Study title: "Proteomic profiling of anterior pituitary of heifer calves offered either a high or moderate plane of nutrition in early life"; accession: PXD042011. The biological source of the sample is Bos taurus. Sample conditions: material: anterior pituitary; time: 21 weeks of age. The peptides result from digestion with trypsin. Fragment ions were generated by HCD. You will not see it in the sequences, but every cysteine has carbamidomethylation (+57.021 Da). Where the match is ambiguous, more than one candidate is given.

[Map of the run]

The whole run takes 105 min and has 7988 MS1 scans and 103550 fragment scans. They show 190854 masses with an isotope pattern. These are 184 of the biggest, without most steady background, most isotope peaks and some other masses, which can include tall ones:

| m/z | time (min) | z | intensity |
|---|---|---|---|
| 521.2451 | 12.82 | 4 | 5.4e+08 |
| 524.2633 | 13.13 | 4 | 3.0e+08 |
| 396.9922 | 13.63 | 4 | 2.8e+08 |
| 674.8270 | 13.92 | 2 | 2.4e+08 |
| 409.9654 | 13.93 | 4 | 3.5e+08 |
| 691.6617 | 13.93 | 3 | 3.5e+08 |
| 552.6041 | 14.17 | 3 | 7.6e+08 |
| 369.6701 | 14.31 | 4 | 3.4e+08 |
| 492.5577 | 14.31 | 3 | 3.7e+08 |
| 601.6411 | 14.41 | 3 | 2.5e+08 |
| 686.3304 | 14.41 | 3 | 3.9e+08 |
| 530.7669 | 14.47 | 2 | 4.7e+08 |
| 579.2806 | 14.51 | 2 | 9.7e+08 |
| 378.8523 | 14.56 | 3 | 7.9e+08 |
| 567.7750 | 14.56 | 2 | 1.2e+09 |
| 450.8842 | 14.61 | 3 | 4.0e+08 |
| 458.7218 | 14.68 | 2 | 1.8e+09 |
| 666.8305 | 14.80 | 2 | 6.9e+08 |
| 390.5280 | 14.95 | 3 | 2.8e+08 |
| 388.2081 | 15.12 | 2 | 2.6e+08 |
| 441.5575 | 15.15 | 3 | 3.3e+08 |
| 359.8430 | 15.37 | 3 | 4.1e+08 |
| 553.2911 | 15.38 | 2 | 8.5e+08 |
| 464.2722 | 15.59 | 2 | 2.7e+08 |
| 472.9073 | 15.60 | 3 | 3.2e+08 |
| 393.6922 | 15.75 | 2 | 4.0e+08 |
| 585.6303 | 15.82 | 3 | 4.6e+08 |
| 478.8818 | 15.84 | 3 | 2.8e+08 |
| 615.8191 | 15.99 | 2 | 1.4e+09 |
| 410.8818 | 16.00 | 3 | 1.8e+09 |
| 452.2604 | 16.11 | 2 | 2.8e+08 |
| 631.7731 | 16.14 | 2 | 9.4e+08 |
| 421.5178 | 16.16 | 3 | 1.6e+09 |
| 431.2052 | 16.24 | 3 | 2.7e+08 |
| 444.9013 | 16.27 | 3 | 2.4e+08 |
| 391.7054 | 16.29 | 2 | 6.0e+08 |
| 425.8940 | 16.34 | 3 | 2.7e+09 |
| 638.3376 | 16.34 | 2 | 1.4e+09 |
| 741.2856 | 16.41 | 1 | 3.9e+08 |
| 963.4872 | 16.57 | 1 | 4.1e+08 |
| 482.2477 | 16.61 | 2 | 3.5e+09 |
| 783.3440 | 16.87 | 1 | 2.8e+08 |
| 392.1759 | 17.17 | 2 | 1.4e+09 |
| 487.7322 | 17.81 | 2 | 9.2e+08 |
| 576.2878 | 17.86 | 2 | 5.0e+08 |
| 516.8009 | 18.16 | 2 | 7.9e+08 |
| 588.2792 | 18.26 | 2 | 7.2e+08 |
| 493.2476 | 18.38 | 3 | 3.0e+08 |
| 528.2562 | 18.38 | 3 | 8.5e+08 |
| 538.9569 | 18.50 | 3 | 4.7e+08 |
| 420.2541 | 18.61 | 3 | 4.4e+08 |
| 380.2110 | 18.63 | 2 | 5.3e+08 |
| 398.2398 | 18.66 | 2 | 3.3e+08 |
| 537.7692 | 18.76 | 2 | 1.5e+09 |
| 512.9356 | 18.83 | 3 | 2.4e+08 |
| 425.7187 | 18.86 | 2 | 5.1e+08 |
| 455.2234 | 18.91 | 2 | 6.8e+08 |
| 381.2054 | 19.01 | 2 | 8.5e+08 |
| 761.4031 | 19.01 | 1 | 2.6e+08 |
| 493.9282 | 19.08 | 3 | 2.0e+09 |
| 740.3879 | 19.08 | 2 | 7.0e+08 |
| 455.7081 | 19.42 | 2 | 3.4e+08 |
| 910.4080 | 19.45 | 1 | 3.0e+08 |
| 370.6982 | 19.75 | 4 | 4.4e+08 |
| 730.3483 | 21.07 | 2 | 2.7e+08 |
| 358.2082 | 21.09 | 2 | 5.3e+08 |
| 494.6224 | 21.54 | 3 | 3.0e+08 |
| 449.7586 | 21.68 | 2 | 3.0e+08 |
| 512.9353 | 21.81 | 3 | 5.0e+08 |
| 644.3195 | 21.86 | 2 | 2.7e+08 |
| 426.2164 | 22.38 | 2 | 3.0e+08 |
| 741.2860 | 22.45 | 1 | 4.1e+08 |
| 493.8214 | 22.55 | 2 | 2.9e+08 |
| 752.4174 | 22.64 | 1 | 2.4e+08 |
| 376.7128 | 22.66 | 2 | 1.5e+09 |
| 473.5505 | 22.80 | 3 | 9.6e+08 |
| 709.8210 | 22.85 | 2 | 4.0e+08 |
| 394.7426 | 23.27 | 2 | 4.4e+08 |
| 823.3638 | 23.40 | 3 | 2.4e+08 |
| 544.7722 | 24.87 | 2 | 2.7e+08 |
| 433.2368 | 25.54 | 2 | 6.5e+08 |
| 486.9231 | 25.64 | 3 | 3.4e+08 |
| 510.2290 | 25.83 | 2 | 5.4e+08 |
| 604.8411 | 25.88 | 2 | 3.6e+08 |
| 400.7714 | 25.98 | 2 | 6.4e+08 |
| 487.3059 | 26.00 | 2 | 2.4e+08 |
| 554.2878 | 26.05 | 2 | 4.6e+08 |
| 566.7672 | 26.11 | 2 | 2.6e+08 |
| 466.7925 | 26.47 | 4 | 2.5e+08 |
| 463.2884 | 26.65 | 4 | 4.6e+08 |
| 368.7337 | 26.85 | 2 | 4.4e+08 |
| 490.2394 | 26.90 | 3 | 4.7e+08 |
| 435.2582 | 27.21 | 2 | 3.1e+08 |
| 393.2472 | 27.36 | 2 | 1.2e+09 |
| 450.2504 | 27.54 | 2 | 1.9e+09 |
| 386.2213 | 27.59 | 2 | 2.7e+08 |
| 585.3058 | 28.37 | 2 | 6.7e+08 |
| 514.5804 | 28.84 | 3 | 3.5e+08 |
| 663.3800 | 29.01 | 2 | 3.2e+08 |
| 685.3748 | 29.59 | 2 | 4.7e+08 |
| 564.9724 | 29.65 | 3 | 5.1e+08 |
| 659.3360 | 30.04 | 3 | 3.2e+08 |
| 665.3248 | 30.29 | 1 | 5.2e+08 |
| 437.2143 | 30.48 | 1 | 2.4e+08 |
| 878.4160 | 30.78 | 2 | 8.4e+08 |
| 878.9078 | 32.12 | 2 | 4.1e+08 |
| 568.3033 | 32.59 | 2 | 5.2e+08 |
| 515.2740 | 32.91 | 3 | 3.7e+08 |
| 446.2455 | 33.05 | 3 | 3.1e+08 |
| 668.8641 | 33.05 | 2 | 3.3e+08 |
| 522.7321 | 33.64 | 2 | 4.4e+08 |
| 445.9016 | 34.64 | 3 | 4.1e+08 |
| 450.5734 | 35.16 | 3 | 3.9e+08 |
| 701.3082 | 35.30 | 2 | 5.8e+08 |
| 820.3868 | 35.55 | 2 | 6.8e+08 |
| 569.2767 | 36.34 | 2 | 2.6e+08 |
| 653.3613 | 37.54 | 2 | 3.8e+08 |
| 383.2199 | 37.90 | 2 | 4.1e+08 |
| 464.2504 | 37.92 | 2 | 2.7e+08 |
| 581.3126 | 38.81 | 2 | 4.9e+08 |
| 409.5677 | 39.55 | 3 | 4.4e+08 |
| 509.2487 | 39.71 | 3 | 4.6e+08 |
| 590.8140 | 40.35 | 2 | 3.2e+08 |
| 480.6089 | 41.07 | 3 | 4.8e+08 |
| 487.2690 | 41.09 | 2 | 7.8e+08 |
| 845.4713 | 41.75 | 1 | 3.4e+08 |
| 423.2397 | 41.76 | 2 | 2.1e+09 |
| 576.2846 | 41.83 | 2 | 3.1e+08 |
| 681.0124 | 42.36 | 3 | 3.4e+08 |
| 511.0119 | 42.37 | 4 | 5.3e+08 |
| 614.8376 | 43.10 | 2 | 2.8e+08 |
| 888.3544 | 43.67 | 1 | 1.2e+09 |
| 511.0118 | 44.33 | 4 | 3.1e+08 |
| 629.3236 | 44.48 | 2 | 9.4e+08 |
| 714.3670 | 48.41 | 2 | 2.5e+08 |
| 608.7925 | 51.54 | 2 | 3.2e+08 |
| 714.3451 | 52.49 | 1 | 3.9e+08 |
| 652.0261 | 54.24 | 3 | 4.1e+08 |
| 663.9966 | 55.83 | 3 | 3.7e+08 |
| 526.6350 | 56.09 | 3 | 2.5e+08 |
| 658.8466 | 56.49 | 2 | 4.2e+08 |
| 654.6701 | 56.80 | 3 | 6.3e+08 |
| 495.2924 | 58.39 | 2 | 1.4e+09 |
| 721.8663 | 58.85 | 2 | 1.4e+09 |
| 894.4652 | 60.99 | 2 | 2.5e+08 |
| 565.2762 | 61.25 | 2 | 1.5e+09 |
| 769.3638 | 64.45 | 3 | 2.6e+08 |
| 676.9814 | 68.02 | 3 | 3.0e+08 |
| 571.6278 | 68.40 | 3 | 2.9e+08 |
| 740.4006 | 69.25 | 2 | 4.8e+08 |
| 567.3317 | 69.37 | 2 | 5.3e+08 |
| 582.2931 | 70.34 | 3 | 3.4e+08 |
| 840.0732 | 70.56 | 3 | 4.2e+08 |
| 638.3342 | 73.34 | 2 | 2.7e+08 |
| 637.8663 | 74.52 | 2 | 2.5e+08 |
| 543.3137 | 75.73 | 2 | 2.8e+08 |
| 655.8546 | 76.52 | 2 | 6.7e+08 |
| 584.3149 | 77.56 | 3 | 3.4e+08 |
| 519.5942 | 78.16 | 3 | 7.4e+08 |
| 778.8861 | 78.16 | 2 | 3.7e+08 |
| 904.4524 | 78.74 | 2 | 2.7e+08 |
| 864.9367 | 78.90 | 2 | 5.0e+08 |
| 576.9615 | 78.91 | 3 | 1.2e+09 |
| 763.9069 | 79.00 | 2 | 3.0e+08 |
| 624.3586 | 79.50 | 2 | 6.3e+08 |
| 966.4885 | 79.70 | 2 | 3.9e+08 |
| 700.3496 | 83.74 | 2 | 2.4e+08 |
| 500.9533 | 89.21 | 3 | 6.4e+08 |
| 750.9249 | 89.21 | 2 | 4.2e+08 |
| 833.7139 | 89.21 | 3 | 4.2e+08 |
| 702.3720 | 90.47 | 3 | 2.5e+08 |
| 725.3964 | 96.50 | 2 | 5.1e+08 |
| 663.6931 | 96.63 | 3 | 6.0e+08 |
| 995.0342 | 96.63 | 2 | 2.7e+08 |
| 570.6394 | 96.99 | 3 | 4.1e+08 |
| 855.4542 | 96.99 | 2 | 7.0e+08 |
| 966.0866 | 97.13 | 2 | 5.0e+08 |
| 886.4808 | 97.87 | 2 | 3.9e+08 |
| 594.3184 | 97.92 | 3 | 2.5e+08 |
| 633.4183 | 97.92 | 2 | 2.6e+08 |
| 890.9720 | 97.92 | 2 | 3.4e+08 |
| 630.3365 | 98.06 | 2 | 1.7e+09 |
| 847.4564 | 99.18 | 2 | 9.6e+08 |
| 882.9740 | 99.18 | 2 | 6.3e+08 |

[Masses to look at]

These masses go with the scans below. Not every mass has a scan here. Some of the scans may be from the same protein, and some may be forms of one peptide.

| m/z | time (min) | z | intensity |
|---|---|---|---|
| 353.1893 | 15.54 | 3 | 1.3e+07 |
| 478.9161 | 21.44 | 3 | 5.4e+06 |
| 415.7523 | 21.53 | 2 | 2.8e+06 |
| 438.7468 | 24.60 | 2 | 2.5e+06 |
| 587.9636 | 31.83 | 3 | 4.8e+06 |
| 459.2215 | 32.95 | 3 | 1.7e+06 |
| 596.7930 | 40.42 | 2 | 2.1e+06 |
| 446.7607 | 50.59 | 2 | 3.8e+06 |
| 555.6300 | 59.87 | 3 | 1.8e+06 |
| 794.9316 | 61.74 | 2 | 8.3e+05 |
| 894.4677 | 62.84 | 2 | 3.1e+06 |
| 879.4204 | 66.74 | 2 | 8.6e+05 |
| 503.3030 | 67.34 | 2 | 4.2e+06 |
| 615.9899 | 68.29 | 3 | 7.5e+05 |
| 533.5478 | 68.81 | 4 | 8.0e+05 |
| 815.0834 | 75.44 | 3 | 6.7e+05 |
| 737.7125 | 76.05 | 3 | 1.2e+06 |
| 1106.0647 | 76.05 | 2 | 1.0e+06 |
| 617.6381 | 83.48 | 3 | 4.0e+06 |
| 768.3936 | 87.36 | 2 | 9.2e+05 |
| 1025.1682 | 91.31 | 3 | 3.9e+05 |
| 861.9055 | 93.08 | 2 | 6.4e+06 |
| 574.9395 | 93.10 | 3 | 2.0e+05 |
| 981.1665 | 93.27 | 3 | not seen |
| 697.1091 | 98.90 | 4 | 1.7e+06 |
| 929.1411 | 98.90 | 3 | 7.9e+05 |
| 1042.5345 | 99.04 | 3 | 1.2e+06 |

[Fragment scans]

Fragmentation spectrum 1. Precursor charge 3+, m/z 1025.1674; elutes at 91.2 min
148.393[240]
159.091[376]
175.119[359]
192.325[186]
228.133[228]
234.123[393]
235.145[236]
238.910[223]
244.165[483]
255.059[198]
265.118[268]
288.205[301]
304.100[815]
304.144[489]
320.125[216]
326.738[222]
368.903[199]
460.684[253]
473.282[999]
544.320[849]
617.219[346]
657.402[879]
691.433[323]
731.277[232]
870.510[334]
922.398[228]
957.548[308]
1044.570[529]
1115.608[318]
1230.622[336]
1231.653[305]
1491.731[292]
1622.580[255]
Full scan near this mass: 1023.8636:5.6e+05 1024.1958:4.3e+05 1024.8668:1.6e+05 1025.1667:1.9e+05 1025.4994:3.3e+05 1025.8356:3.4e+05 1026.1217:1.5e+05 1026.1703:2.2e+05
Candidate: AQGPDGGLTASTYSYLGGFDASSNVLAGQLR - good, 90%
From: Nicotinate phosphoribosyltransferase (NAPRT, A5PK51)
Ion assignments:
  175.119 y1
  288.205 y2
  473.282 y4
  544.320 y5
  657.402 y6
  870.510 y8
  957.548 y9
  1044.570 y10
  1115.608 y11
  1230.622 y12
  1491.731 y15
  228.133 GGL internal
  265.118 TY internal
  320.125 GFD internal

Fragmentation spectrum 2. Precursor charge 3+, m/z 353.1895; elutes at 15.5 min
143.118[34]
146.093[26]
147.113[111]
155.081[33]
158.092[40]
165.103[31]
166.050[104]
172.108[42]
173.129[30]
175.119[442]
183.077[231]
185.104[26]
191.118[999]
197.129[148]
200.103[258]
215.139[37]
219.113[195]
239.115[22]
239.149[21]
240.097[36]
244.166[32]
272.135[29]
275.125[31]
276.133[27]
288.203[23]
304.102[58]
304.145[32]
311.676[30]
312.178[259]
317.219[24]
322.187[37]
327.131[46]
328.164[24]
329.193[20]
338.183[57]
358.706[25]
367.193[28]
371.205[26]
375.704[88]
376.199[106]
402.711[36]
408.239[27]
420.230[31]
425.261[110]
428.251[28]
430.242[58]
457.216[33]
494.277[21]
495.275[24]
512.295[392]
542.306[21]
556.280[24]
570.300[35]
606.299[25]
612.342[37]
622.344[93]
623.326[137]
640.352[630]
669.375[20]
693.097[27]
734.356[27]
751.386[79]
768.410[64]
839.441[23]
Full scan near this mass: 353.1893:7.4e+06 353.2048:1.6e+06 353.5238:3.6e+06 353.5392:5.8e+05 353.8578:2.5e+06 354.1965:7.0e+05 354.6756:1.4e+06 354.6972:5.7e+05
Candidate: AFAQQSLHR - firm, 99%
From: Nicotinate phosphoribosyltransferase (NAPRT, A5PK51)
Ion assignments:
  175.119 y1
  312.178 y2
  425.261 y3
  512.295 y4
  640.352 y5
  768.410 y6
  839.441 y7
  420.230 y7++
  219.113 b2
  158.092 y1-NH3
  408.239 y3-NH3
  622.344 y5-H2O
  623.326 y5-NH3
  311.676 y5-H2O++
  751.386 y6-NH3
  375.704 y6-H2O++
  376.199 y6-NH3++
  191.118 a2
  172.108 AQ-CO internal
  200.103 AQ internal
  328.164 AQQ internal
  338.183 SLH internal

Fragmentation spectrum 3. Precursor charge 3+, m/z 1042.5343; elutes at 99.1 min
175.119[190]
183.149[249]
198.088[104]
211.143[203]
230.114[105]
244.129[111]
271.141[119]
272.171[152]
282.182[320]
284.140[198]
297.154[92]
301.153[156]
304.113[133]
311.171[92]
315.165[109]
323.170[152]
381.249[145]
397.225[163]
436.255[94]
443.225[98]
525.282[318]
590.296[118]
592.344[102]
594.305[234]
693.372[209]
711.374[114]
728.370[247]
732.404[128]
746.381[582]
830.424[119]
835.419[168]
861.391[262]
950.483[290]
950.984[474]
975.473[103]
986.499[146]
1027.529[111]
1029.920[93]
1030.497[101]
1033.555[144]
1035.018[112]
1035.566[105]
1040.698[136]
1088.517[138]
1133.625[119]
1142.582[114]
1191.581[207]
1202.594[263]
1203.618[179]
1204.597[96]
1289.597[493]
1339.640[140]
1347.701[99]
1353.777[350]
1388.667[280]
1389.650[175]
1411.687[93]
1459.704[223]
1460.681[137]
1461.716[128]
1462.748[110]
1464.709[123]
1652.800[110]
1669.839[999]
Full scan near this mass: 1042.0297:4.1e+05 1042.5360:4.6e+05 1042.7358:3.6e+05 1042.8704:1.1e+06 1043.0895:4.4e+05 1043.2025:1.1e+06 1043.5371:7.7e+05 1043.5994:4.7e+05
Candidate: TAAAQFGVPWLQSVPIAVSNNIDEEELAR - good, 90%
From: Nicotinate phosphoribosyltransferase (NAPRT, A5PK51)
Ion assignments:
  175.119 y1
  861.391 y7
  1088.517 y9
  1289.597 y11
  1388.667 y12
  1459.704 y13
  1669.839 y15
  835.419 y15++
  244.129 b3
  315.165 b4
  443.225 b5
  590.296 b6
  746.381 b8
  1142.582 b11
  1652.800 y15-NH3
  297.154 b4-H2O
  728.370 b8-H2O
  271.141 AAQ internal
  282.182 PIA internal
  301.153 VSN internal
  381.249 VPIA internal
  397.225 PWL internal
  525.282 PWLQ internal

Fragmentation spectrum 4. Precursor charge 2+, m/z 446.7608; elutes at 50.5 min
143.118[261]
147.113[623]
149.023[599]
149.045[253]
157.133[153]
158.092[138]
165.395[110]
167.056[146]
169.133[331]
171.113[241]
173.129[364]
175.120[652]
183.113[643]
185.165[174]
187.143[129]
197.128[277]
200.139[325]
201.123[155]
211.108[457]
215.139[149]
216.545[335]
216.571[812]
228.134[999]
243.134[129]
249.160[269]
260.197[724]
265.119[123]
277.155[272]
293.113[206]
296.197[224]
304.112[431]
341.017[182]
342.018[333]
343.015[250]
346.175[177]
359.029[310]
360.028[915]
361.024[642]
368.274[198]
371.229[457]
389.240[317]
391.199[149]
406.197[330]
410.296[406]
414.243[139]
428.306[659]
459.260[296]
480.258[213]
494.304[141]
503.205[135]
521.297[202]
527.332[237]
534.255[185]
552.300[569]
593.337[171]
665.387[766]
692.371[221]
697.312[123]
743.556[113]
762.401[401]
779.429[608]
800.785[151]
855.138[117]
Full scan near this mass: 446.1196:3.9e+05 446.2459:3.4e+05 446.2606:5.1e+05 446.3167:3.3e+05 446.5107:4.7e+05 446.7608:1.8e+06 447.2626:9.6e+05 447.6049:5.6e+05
Candidate: LNLYELK - good, 95%
From: Proteasome subunit beta type-3 (PSMB3, P33672)
Ion assignments:
  147.113 y1
  260.197 y2
  389.240 y3
  552.300 y4
  665.387 y5
  779.429 y6
  228.134 b2
  371.229 y3-H2O
  762.401 y6-NH3
  211.108 b2-NH3
  200.139 a2
  391.199 NLY internal
  406.197 LYE internal

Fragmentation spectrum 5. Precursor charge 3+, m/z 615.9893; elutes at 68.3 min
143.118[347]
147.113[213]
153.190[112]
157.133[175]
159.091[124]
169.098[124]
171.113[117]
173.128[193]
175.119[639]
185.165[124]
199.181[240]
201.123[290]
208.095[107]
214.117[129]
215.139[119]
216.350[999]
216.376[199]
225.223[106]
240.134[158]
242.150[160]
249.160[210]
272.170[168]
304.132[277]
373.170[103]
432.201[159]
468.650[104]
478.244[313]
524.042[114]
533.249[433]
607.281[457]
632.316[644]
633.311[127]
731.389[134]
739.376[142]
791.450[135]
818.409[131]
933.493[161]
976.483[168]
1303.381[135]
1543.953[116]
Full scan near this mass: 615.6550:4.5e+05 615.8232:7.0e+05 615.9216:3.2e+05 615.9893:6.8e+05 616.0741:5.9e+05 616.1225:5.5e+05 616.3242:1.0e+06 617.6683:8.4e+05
Candidate: GSEVNVIGIGTSVVTCPR picked at isotope +1 - firm, 99%
From: Nicotinate phosphoribosyltransferase (NAPRT, A5PK51)
Ion assignments:
  175.119 y1
  272.170 y2
  432.201 y3
  533.249 y4
  632.316 y5
  731.389 y6
  818.409 y7
  976.483 y9
  373.170 b4

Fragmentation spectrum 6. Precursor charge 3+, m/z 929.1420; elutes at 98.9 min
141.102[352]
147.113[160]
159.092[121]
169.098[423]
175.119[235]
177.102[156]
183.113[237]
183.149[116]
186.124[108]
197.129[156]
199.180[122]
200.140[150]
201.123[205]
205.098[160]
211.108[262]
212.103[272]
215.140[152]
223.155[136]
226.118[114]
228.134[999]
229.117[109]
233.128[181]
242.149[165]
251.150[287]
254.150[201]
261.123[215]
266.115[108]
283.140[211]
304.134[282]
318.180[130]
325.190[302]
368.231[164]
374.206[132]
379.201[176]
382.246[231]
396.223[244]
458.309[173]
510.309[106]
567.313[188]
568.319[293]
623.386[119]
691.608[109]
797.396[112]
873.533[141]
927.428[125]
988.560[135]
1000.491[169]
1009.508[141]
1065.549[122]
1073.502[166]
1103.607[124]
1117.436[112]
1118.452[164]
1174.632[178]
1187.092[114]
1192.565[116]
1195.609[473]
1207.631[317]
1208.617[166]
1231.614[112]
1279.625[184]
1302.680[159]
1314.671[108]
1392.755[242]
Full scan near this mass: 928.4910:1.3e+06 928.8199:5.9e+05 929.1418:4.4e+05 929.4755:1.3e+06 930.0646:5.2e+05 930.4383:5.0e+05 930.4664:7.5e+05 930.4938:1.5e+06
Candidate: INPAPYLTCESFPHAVDHILQHLL - good, 90%
From: Haloacid dehalogenase-like hydrolase domain-containing protein 2 (HDHD2, Q3ZCH9)
Ion assignments:
  382.246 y3
  510.309 y4
  623.386 y5
  873.533 y7
  988.560 y8
  1392.755 y12
  1065.549 y18++
  1195.609 y20++
  1279.625 y22++
  228.134 b2
  325.190 b3
  396.223 b4
  1000.491 y17-NH3++
  1187.092 y20-NH3++
  211.108 b2-NH3
  379.201 b4-NH3
  1073.502 b19-NH3++
  200.140 a2
  368.231 a4
  283.140 NPA internal
  374.206 PYL internal

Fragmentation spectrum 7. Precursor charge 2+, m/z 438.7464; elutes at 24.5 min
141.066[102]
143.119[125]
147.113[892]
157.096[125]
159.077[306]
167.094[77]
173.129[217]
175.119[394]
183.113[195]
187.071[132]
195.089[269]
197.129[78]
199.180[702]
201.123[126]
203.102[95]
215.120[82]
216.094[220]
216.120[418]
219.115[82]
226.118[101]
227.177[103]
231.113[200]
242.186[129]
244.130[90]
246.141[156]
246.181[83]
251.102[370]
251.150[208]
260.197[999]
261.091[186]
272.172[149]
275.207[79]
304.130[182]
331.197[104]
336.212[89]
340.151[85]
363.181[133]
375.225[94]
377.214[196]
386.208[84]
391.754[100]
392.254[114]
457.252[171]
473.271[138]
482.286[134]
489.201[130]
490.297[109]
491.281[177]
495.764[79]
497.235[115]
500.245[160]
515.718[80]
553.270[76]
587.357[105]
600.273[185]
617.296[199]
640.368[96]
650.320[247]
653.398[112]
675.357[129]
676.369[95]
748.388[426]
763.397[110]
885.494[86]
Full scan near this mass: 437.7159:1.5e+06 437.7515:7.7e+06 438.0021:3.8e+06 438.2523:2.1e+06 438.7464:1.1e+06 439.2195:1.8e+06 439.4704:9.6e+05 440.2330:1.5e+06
Candidate: unidentified

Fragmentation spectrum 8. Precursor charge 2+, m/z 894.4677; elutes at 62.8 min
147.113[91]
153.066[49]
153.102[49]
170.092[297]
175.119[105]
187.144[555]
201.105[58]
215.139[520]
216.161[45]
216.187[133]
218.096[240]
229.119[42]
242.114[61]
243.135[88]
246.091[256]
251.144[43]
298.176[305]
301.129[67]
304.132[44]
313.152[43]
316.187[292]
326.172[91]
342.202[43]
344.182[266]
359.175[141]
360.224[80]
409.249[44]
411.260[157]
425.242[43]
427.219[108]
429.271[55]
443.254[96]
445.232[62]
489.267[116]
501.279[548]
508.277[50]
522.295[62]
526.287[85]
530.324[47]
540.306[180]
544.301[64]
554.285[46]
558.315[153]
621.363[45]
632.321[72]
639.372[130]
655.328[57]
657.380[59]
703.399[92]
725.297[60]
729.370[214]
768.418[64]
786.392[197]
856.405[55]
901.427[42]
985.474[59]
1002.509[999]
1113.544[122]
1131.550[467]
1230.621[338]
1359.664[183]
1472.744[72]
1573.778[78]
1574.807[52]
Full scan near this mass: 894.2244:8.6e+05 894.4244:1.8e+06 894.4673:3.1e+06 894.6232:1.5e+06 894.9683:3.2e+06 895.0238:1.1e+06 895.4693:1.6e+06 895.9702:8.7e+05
Candidate: TITLEVEPSDTIENVK - firm, 99%
From: Ubiquitin-ribosomal protein eS31 fusion protein (RPS27A, P62992) (or a close relative)
Ion assignments:
  147.113 y1
  360.224 y3
  489.267 y4
  703.399 y6
  1002.509 y9
  1131.550 y10
  1230.621 y11
  1359.664 y12
  1472.744 y13
  215.139 b2
  316.187 b3
  429.271 b4
  558.315 b5
  657.380 b6
  1113.544 y10-H2O
  298.176 b3-H2O
  411.260 b4-H2O
  540.306 b5-H2O
  639.372 b6-H2O
  768.418 b7-H2O
  187.144 a2
  229.119 EV internal
  243.135 LE internal
  326.172 VEP internal
  342.202 LEV internal
  344.182 TLE internal

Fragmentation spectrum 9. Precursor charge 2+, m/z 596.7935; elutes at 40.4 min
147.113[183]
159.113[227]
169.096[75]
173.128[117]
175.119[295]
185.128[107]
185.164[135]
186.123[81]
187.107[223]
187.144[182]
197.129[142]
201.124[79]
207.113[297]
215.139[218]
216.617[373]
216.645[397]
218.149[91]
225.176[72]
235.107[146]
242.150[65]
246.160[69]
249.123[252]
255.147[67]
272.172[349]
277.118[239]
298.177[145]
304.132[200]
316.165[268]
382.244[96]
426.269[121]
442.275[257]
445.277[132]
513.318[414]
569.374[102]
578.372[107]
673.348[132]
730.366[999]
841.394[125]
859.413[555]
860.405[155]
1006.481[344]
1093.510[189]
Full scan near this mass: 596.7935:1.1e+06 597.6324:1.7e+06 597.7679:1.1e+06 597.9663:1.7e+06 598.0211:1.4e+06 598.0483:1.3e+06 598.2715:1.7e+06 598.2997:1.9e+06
Candidate: VSFEGCAGLPR - firm, 99%
From: Cadherin-1 (CDH1, Q6R8F2)
Ion assignments:
  175.119 y1
  272.172 y2
  442.275 y4
  513.318 y5
  673.348 y6
  730.366 y7
  859.413 y8
  1006.481 y9
  1093.510 y10
  187.107 b2
  255.147 y2-NH3
  841.394 y8-H2O
  169.096 b2-H2O
  316.165 b3-H2O
  159.113 a2
  207.113 SF-CO internal
  235.107 SF internal
  242.150 AGL internal
  249.123 FE-CO internal
  277.118 FE internal

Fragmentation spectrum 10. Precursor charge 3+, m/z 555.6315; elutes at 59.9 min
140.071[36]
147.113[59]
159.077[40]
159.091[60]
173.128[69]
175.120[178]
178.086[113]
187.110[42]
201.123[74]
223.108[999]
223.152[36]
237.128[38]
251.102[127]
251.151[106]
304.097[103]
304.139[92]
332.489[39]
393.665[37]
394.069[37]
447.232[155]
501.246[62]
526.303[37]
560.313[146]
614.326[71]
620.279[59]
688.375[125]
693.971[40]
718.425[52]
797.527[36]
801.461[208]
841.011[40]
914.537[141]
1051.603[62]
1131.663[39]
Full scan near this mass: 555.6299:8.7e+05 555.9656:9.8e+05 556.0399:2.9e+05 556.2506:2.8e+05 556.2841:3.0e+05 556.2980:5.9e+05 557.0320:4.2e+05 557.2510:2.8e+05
Candidate: SYYTVHLLQLGNTR - firm, 99%
From: Tyrosine-protein phosphatase non-receptor type (PTPN2, A0AAA9TAZ9)
Ion assignments:
  175.120 y1
  447.232 y4
  560.313 y5
  688.375 y6
  801.461 y7
  914.537 y8
  1051.603 y9
  526.303 y9++
  251.102 b2
  223.108 a2
  173.128 TV-CO internal
  201.123 TV internal
  251.151 HL internal
  501.246 YTVH internal

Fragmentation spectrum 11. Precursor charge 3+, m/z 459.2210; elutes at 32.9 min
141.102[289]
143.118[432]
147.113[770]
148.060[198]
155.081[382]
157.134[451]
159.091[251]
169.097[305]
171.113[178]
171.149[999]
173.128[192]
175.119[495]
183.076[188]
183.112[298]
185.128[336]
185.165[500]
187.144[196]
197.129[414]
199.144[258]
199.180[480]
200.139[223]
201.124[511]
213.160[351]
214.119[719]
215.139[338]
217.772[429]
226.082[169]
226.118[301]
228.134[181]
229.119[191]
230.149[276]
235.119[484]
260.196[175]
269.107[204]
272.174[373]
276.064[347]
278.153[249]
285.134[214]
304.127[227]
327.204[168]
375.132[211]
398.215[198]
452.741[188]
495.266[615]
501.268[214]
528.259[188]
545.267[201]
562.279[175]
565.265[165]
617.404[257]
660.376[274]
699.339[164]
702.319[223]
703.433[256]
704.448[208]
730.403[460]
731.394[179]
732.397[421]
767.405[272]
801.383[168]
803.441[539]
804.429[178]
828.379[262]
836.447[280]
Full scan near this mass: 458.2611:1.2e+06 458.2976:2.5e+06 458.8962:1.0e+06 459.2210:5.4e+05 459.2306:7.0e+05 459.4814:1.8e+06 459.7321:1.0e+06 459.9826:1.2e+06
Candidate: VCDPHMNVYLK - good, 90%
From: Bis(5'-adenosyl)-triphosphatase ENPP4 (ENPP4, A2VDP5)
Ion assignments:
  147.113 y1
  260.196 y2
  767.405 y6
  452.741 y7++
  501.268 y8++
  375.132 b3

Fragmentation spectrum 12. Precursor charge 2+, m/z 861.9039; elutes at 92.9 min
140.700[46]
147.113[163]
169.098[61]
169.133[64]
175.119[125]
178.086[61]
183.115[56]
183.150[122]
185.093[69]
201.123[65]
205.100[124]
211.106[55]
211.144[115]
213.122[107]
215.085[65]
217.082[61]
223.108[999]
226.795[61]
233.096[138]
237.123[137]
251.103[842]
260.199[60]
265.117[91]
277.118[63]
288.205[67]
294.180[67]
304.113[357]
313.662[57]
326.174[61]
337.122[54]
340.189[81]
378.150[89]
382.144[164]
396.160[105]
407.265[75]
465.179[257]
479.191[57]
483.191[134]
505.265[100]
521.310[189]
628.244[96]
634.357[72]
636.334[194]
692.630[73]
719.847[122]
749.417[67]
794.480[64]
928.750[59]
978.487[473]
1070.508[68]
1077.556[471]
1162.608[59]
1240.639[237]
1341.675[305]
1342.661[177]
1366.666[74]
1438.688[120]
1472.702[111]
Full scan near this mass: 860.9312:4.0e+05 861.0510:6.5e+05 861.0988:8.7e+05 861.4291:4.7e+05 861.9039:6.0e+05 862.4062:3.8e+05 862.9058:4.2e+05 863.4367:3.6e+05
Candidate: SYMTYVDNIDNFLK - firm, 99%
From: Sodium/potassium-transporting ATPase subunit beta (ATP1B1, G3MWR4)
Ion assignments:
  147.113 y1
  260.199 y2
  407.265 y3
  521.310 y4
  636.334 y5
  749.417 y6
  978.487 y8
  1077.556 y9
  1341.675 y11
  1472.702 y12
  251.103 b2
  382.144 b3
  483.191 b4
  233.096 b2-H2O
  465.179 b4-H2O
  628.244 b5-H2O
  223.108 a2
  237.123 TY-CO internal
  265.117 TY internal
  378.150 YMT-H2O internal
  396.160 YMT internal

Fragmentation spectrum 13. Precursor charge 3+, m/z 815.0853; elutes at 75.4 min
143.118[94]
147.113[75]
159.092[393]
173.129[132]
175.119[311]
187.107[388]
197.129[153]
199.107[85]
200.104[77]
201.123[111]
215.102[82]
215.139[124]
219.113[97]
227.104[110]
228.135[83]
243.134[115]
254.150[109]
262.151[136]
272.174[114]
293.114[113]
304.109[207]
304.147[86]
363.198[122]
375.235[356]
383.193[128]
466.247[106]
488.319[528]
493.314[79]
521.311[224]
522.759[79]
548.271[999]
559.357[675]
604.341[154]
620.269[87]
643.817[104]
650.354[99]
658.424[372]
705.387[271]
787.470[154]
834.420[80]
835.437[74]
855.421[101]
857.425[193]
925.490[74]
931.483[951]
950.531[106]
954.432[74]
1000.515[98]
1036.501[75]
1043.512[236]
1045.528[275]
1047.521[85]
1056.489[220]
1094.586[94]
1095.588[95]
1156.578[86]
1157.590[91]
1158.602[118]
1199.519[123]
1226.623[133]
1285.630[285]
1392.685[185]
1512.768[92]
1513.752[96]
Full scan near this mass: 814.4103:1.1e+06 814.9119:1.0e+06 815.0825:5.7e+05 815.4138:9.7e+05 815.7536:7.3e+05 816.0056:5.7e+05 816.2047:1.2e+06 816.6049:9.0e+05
Candidate: IWRDTANWLEINPETGAISTR - firm, 99%
From: Cadherin-1 (CDH1, Q6R8F2)
Ion assignments:
  175.119 y1
  363.198 y3
  604.341 y6
  705.387 y7
  834.420 y8
  931.483 y9
  466.247 y9++
  1045.528 y10
  1158.602 y11
  857.425 b7
  1043.512 b8
  1156.578 b9
  1285.630 b10
  1512.768 b12
  272.174 a2
  159.092 imm W
  1157.590 b9 13C
Likely also present: DVPGDRTSIDLTHEENQYSIGNLKPDTEYEVALISR/5 at m/z 815.80, with b2 215.102, y2 262.151, y3 375.235, y4 488.319, y5 559.357, y6 658.424, y7 787.470, y8 950.531, b10 1056.489

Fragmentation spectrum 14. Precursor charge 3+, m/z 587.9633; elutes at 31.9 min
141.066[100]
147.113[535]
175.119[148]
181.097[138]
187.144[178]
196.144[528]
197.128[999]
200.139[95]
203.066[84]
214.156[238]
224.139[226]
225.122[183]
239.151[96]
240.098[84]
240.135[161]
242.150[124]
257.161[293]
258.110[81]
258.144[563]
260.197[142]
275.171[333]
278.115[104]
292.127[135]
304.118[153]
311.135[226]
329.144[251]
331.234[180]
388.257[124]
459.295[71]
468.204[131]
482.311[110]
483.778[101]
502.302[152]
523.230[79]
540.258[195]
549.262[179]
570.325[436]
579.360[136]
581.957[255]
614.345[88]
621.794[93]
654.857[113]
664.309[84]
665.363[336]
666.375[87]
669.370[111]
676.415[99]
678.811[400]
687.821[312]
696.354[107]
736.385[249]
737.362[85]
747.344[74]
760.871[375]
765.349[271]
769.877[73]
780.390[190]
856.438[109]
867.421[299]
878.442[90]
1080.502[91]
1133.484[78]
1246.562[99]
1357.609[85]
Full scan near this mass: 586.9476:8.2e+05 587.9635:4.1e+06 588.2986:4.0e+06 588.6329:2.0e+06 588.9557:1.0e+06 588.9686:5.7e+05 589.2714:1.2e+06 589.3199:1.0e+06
Candidate: QLED[Dehydrated]GRTLSDYNIQK - fair, 70% / QLEDGRT[Dehydrated]LSDYNIQK - speculative, 15%
These differ only in where the modification sits.
From: Ubiquitin-ribosomal protein eS31 fusion protein (RPS27A, P62992) (or a close relative)
Ion assignments for the leading candidate:
  147.113 y1
  275.171 y2
  388.257 y3
  502.302 y4
  665.363 y5
  780.390 y6
  867.421 y7
  696.354 y12++
  760.871 y13++
  242.150 b2
  468.204 b4
  549.262 b10++
  687.821 b12++
  257.161 y2-H2O
  258.144 y2-NH3
  224.139 b2-H2O
  225.122 b2-NH3
  664.309 b6-NH3
  765.349 b7-NH3
  878.442 b8-NH3
  1080.502 b10-NH3
  540.258 b10-H2O++
  621.794 b11-H2O++
  1357.609 b12-NH3
  678.811 b12-H2O++
  214.156 a2
  581.957 parent-H2O+++
  203.066 SD internal
  278.115 YN internal

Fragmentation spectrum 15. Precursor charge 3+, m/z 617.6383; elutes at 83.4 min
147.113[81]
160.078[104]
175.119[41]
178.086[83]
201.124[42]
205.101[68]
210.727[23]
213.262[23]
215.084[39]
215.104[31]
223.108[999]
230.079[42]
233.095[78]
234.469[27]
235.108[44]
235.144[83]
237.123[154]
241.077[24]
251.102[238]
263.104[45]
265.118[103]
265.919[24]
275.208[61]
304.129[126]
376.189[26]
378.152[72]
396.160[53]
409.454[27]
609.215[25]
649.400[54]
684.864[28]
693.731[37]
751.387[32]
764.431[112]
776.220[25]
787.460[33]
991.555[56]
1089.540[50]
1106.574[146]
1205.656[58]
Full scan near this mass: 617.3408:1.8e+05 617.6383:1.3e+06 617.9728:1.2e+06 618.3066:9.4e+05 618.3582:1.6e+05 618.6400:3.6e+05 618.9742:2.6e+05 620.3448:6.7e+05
Relative to scan 12, this peptide measures about 128.10 Da heavier. Recurring here: that scan's b2 and y1. Moved by the same mass: that scan's y4 to 649.400 (y5 here), y5 to 764.431 (y6 here), y8 to 1106.574 (y9 here), y9 to 1205.656 (y10 here).
Candidate: SYMTYVDNIDNFLKK - firm, 99%
From: Sodium/potassium-transporting ATPase subunit beta (ATP1B1, G3MWR4)
Ion assignments:
  147.113 y1
  275.208 y2
  649.400 y5
  764.431 y6
  991.555 y8
  1106.574 y9
  1205.656 y10
  684.864 y11++
  251.102 b2
  233.095 b2-H2O
  223.108 a2
  215.104 VD internal
  230.079 DN internal
  237.123 TY-CO internal
  265.118 TY internal
  396.160 YMT internal

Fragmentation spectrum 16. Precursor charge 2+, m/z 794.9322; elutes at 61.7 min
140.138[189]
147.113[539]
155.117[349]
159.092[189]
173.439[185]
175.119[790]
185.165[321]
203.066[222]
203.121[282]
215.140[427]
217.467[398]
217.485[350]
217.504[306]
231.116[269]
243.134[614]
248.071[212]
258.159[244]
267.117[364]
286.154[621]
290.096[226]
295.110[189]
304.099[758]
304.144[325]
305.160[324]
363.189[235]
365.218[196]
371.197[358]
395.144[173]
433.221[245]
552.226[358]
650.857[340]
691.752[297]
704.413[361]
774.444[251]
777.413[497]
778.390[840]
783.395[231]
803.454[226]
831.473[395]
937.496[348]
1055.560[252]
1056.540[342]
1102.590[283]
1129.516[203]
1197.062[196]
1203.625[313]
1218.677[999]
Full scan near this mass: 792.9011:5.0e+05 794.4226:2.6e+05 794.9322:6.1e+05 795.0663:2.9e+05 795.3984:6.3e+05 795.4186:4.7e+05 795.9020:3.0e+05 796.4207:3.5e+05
Candidate: LEQPALYQVALSEK - good, 90%
From: Nicotinate phosphoribosyltransferase (NAPRT, A5PK51)
Ion assignments:
  147.113 y1
  363.189 y3
  774.444 y7
  937.496 y8
  1218.677 y11
  243.134 b2
  371.197 b3
  215.140 a2

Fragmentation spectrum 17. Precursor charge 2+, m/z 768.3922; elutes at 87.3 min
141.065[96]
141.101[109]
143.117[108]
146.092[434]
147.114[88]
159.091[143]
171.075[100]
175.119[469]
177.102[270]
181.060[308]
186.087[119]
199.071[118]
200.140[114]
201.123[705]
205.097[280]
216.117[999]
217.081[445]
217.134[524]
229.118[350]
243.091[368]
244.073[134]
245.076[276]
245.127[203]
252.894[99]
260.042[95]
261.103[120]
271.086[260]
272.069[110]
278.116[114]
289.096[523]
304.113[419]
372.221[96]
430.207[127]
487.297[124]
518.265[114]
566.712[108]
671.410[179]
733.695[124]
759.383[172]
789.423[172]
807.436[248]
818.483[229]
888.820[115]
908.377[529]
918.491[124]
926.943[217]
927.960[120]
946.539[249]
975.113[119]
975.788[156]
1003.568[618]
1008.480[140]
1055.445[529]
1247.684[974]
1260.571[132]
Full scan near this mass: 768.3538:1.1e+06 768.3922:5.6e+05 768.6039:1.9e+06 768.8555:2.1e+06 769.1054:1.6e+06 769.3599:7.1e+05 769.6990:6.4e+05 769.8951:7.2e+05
Candidate: QCPFGGAFALAAGLR - firm, 99%
From: Nicotinate phosphoribosyltransferase (NAPRT, A5PK51)
Ion assignments:
  175.119 y1
  487.297 y5
  671.410 y7
  818.483 y8
  946.539 y10
  1003.568 y11
  1247.684 y13
  289.096 b2
  271.086 b2-H2O
  272.069 b2-NH3
  261.103 a2
  759.383 parent-H2O++
  186.087 GGA internal
  430.207 PFGGA internal

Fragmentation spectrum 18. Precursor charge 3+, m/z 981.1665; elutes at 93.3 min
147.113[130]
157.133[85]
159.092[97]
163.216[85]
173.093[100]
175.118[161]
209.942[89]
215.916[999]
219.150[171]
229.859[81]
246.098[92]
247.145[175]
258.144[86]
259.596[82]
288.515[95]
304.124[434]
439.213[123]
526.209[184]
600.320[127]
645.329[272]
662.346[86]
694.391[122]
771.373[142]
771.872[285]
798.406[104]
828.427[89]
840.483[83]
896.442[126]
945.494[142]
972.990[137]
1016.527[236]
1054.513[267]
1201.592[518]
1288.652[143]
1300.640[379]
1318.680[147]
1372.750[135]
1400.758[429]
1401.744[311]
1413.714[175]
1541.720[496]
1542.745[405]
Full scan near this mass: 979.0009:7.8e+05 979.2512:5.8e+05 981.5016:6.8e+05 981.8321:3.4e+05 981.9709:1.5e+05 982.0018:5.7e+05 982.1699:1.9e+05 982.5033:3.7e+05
Candidate: LRDADVQFLASALPPDTDPAFFEHLR - tentative, 60%
From: Nicotinate phosphoribosyltransferase (NAPRT, A5PK51), if the peptide is right
Ion assignments:
  175.118 y1
  1016.527 y8
  1541.720 y13
  771.373 y13++
  798.406 b7
  945.494 b8
  1400.758 b13
  1372.750 a13
Likely also present: VFTNSLVFGTSDRVYEK/2 at m/z 981.50, with y1 147.113, b2 247.145, b6 662.346, y7 896.442, y9 1054.513, y11 1300.640

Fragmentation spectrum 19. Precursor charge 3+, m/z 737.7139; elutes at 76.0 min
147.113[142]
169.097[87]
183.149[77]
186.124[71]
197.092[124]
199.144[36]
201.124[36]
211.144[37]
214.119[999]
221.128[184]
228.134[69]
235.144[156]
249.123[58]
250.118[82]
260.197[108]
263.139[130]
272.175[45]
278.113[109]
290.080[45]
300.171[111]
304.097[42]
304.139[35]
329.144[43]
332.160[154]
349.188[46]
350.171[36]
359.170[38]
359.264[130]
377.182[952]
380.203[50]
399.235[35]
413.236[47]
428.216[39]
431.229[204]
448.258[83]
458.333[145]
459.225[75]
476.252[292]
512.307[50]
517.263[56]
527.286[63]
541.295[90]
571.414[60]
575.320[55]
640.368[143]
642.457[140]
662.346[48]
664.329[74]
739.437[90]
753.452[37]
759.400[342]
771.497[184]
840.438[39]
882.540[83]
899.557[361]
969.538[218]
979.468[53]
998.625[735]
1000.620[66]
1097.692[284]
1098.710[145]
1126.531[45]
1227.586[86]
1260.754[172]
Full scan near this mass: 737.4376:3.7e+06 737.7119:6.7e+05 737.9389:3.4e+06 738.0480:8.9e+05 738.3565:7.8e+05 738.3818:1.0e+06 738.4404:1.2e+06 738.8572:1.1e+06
Candidate: LWVQQGQLCEPLPSLAESR - good, 90%
From: Nicotinate phosphoribosyltransferase (NAPRT, A5PK51)
Ion assignments:
  575.320 y5
  662.346 y6
  759.400 y7
  380.203 y7++
  969.538 y9
  300.171 b2
  399.235 b3
  840.438 b7
  272.175 a2
Likely also present: VNYVVQEAIVVIK/2 at m/z 737.44, with y1 147.113, b2 214.119, y2 260.197, y3 359.264, b3 377.182, y4 458.333, b4 476.252, y5 571.414, y6 642.457, y7 771.497, y8 899.557, y9 998.625, y10 1097.692, y11 1260.754

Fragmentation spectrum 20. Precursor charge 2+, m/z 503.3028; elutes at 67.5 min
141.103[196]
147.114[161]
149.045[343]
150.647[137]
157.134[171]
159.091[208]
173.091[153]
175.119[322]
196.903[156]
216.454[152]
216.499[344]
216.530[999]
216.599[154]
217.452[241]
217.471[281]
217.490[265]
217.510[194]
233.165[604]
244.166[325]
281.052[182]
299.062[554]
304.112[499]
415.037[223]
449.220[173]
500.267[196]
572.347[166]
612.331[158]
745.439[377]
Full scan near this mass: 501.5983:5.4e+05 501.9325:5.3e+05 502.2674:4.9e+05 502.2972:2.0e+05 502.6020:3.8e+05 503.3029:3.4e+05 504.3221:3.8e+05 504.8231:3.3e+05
Candidate: unknown

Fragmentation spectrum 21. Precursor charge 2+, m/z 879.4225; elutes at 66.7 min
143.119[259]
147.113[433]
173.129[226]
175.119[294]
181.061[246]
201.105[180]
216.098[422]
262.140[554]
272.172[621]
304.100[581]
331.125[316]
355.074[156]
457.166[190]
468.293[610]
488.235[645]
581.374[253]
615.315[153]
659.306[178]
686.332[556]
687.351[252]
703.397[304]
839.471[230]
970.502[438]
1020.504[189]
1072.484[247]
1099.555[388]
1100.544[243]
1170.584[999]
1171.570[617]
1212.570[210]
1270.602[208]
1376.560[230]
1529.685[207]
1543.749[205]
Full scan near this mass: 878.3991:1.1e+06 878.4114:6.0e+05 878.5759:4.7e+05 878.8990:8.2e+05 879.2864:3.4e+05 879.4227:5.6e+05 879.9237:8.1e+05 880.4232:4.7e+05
Candidate: SQDSGIAEMEELPVPR - firm, 99%
From: Phytanoyl-CoA hydroxylase interacting protein-like (PHYHIPL, Q32L96)
Ion assignments:
  175.119 y1
  272.172 y2
  468.293 y4
  581.374 y5
  839.471 y7
  970.502 y8
  1099.555 y9
  1170.584 y10
  216.098 b2
  331.125 b3
  659.306 b7
  457.166 b5-H2O

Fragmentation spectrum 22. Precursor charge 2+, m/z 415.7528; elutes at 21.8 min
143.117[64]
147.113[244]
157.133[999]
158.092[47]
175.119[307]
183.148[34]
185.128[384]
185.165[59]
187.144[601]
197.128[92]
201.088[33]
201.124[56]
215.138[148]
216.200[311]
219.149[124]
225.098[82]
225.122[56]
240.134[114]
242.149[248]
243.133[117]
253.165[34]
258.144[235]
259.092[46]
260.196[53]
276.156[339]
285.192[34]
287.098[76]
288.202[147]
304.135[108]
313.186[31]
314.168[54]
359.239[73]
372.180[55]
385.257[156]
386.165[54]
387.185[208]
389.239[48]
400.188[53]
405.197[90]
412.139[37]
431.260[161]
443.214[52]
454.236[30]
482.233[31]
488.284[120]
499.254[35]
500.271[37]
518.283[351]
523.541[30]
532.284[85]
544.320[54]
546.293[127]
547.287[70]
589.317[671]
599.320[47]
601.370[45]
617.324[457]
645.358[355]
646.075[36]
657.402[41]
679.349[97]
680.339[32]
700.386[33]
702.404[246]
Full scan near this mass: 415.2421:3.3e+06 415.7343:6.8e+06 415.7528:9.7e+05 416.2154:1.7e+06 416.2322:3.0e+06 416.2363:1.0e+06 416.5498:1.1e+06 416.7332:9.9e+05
Candidate: KIIAEEK - tentative, 60%
Ion assignments:
  147.113 y1
  276.156 y2
  405.197 y3
  589.317 y5
  702.404 y6
  258.144 y2-H2O
  387.185 y3-H2O
  314.168 IAE internal
  443.214 IAEE internal

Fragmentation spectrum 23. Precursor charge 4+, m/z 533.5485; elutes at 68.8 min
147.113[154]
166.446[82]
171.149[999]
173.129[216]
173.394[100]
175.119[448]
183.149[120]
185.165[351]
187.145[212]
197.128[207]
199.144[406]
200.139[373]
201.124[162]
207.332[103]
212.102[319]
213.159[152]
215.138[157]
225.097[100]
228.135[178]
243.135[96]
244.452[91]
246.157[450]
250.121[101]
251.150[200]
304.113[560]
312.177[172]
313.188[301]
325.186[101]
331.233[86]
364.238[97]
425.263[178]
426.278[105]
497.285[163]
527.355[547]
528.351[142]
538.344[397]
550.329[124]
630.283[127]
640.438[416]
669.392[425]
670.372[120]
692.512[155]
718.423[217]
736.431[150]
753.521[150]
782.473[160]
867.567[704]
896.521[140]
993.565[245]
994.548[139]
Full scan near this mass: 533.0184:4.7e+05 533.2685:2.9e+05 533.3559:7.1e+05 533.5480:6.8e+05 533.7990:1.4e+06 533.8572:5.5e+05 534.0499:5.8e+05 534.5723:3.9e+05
Candidate: VLIHSVSLDSSPNLMLLHR - firm, 99%
From: WD repeat domain 36 (WDR36, A0A3Q1M2E0)
Ion assignments:
  175.119 y1
  312.177 y2
  425.263 y3
  538.344 y4
  669.392 y5
  782.473 y6
  896.521 y7
  993.565 y8
  497.285 y8++
  213.159 b2
  550.329 b5
  736.431 b7
  718.423 b7-H2O
  185.165 a2
  325.186 PNL internal

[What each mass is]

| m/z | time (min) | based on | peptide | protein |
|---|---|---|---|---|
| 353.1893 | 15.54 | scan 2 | AFAQQSLHR | NAPRT |
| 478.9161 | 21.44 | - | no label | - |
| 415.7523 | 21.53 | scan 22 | KIIAEEK (uncertain) | - |
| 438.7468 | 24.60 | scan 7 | no label | - |
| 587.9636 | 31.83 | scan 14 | QLED[Dehydrated]GRTLSDYNIQK (site uncertain) | RPS27A (or a close relative) |
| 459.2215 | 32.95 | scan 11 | VCDPHMNVYLK | ENPP4 |
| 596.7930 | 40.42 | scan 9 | VSFEGCAGLPR | CDH1 |
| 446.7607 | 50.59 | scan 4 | LNLYELK | PSMB3 |
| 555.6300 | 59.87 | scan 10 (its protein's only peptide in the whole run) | SYYTVHLLQLGNTR | PTPN2 (rests on one peptide) |
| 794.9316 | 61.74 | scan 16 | LEQPALYQVALSEK | NAPRT |
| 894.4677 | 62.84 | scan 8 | TITLEVEPSDTIENVK | RPS27A (or a close relative) |
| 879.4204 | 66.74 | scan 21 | SQDSGIAEMEELPVPR | PHYHIPL |
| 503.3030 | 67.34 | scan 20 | no label | - |
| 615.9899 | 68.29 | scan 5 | GSEVNVIGIGTSVVTCPR picked at isotope +1 | NAPRT |
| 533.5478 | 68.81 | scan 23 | VLIHSVSLDSSPNLMLLHR | WDR36 |
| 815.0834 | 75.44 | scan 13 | IWRDTANWLEINPETGAISTR | CDH1 |
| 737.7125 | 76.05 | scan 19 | LWVQQGQLCEPLPSLAESR | NAPRT |
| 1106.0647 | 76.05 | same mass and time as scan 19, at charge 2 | LWVQQGQLCEPLPSLAESR | NAPRT |
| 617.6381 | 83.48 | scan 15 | SYMTYVDNIDNFLKK | ATP1B1 |
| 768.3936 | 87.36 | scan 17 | QCPFGGAFALAAGLR | NAPRT |
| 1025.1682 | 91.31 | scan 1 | AQGPDGGLTASTYSYLGGFDASSNVLAGQLR | NAPRT |
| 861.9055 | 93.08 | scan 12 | SYMTYVDNIDNFLK | ATP1B1 |
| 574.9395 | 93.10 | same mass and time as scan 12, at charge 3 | SYMTYVDNIDNFLK | ATP1B1 |
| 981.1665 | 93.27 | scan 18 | LRDADVQFLASALPPDTDPAFFEHLR (uncertain) | NAPRT, if the peptide is right |
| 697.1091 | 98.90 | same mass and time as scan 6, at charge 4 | INPAPYLTCESFPHAVDHILQHLL | HDHD2 |
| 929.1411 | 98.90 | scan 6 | INPAPYLTCESFPHAVDHILQHLL | HDHD2 |
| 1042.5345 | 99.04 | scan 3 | TAAAQFGVPWLQSVPIAVSNNIDEEELAR | NAPRT |

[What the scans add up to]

- Scans 1, 2, 3, 5, 16, 17 and 19: 7 peptides of Nicotinate phosphoribosyltransferase (NAPRT, A5PK51). These scans cover residues 47-61, 173-203, 337-365, 370-387, 476-503 and 511-524 of its 538 residues. Scan 18 may belong here too.
- Scans 8 and 14: 2 peptides of Ubiquitin-ribosomal protein eS31 fusion protein (RPS27A, P62992). These scans cover residues 12-27 and 49-63 of its 156 residues. Each could also come from a close relative.
- Scans 9 and 13: 2 peptides of Cadherin-1 (CDH1, Q6R8F2). These scans cover residues 55-65 and 525-545 of its 882 residues.
- Scans 12 and 15: 2 peptides of Sodium/potassium-transporting ATPase subunit beta (ATP1B1, G3MWR4). These scans cover residues 97-111 of its 303 residues.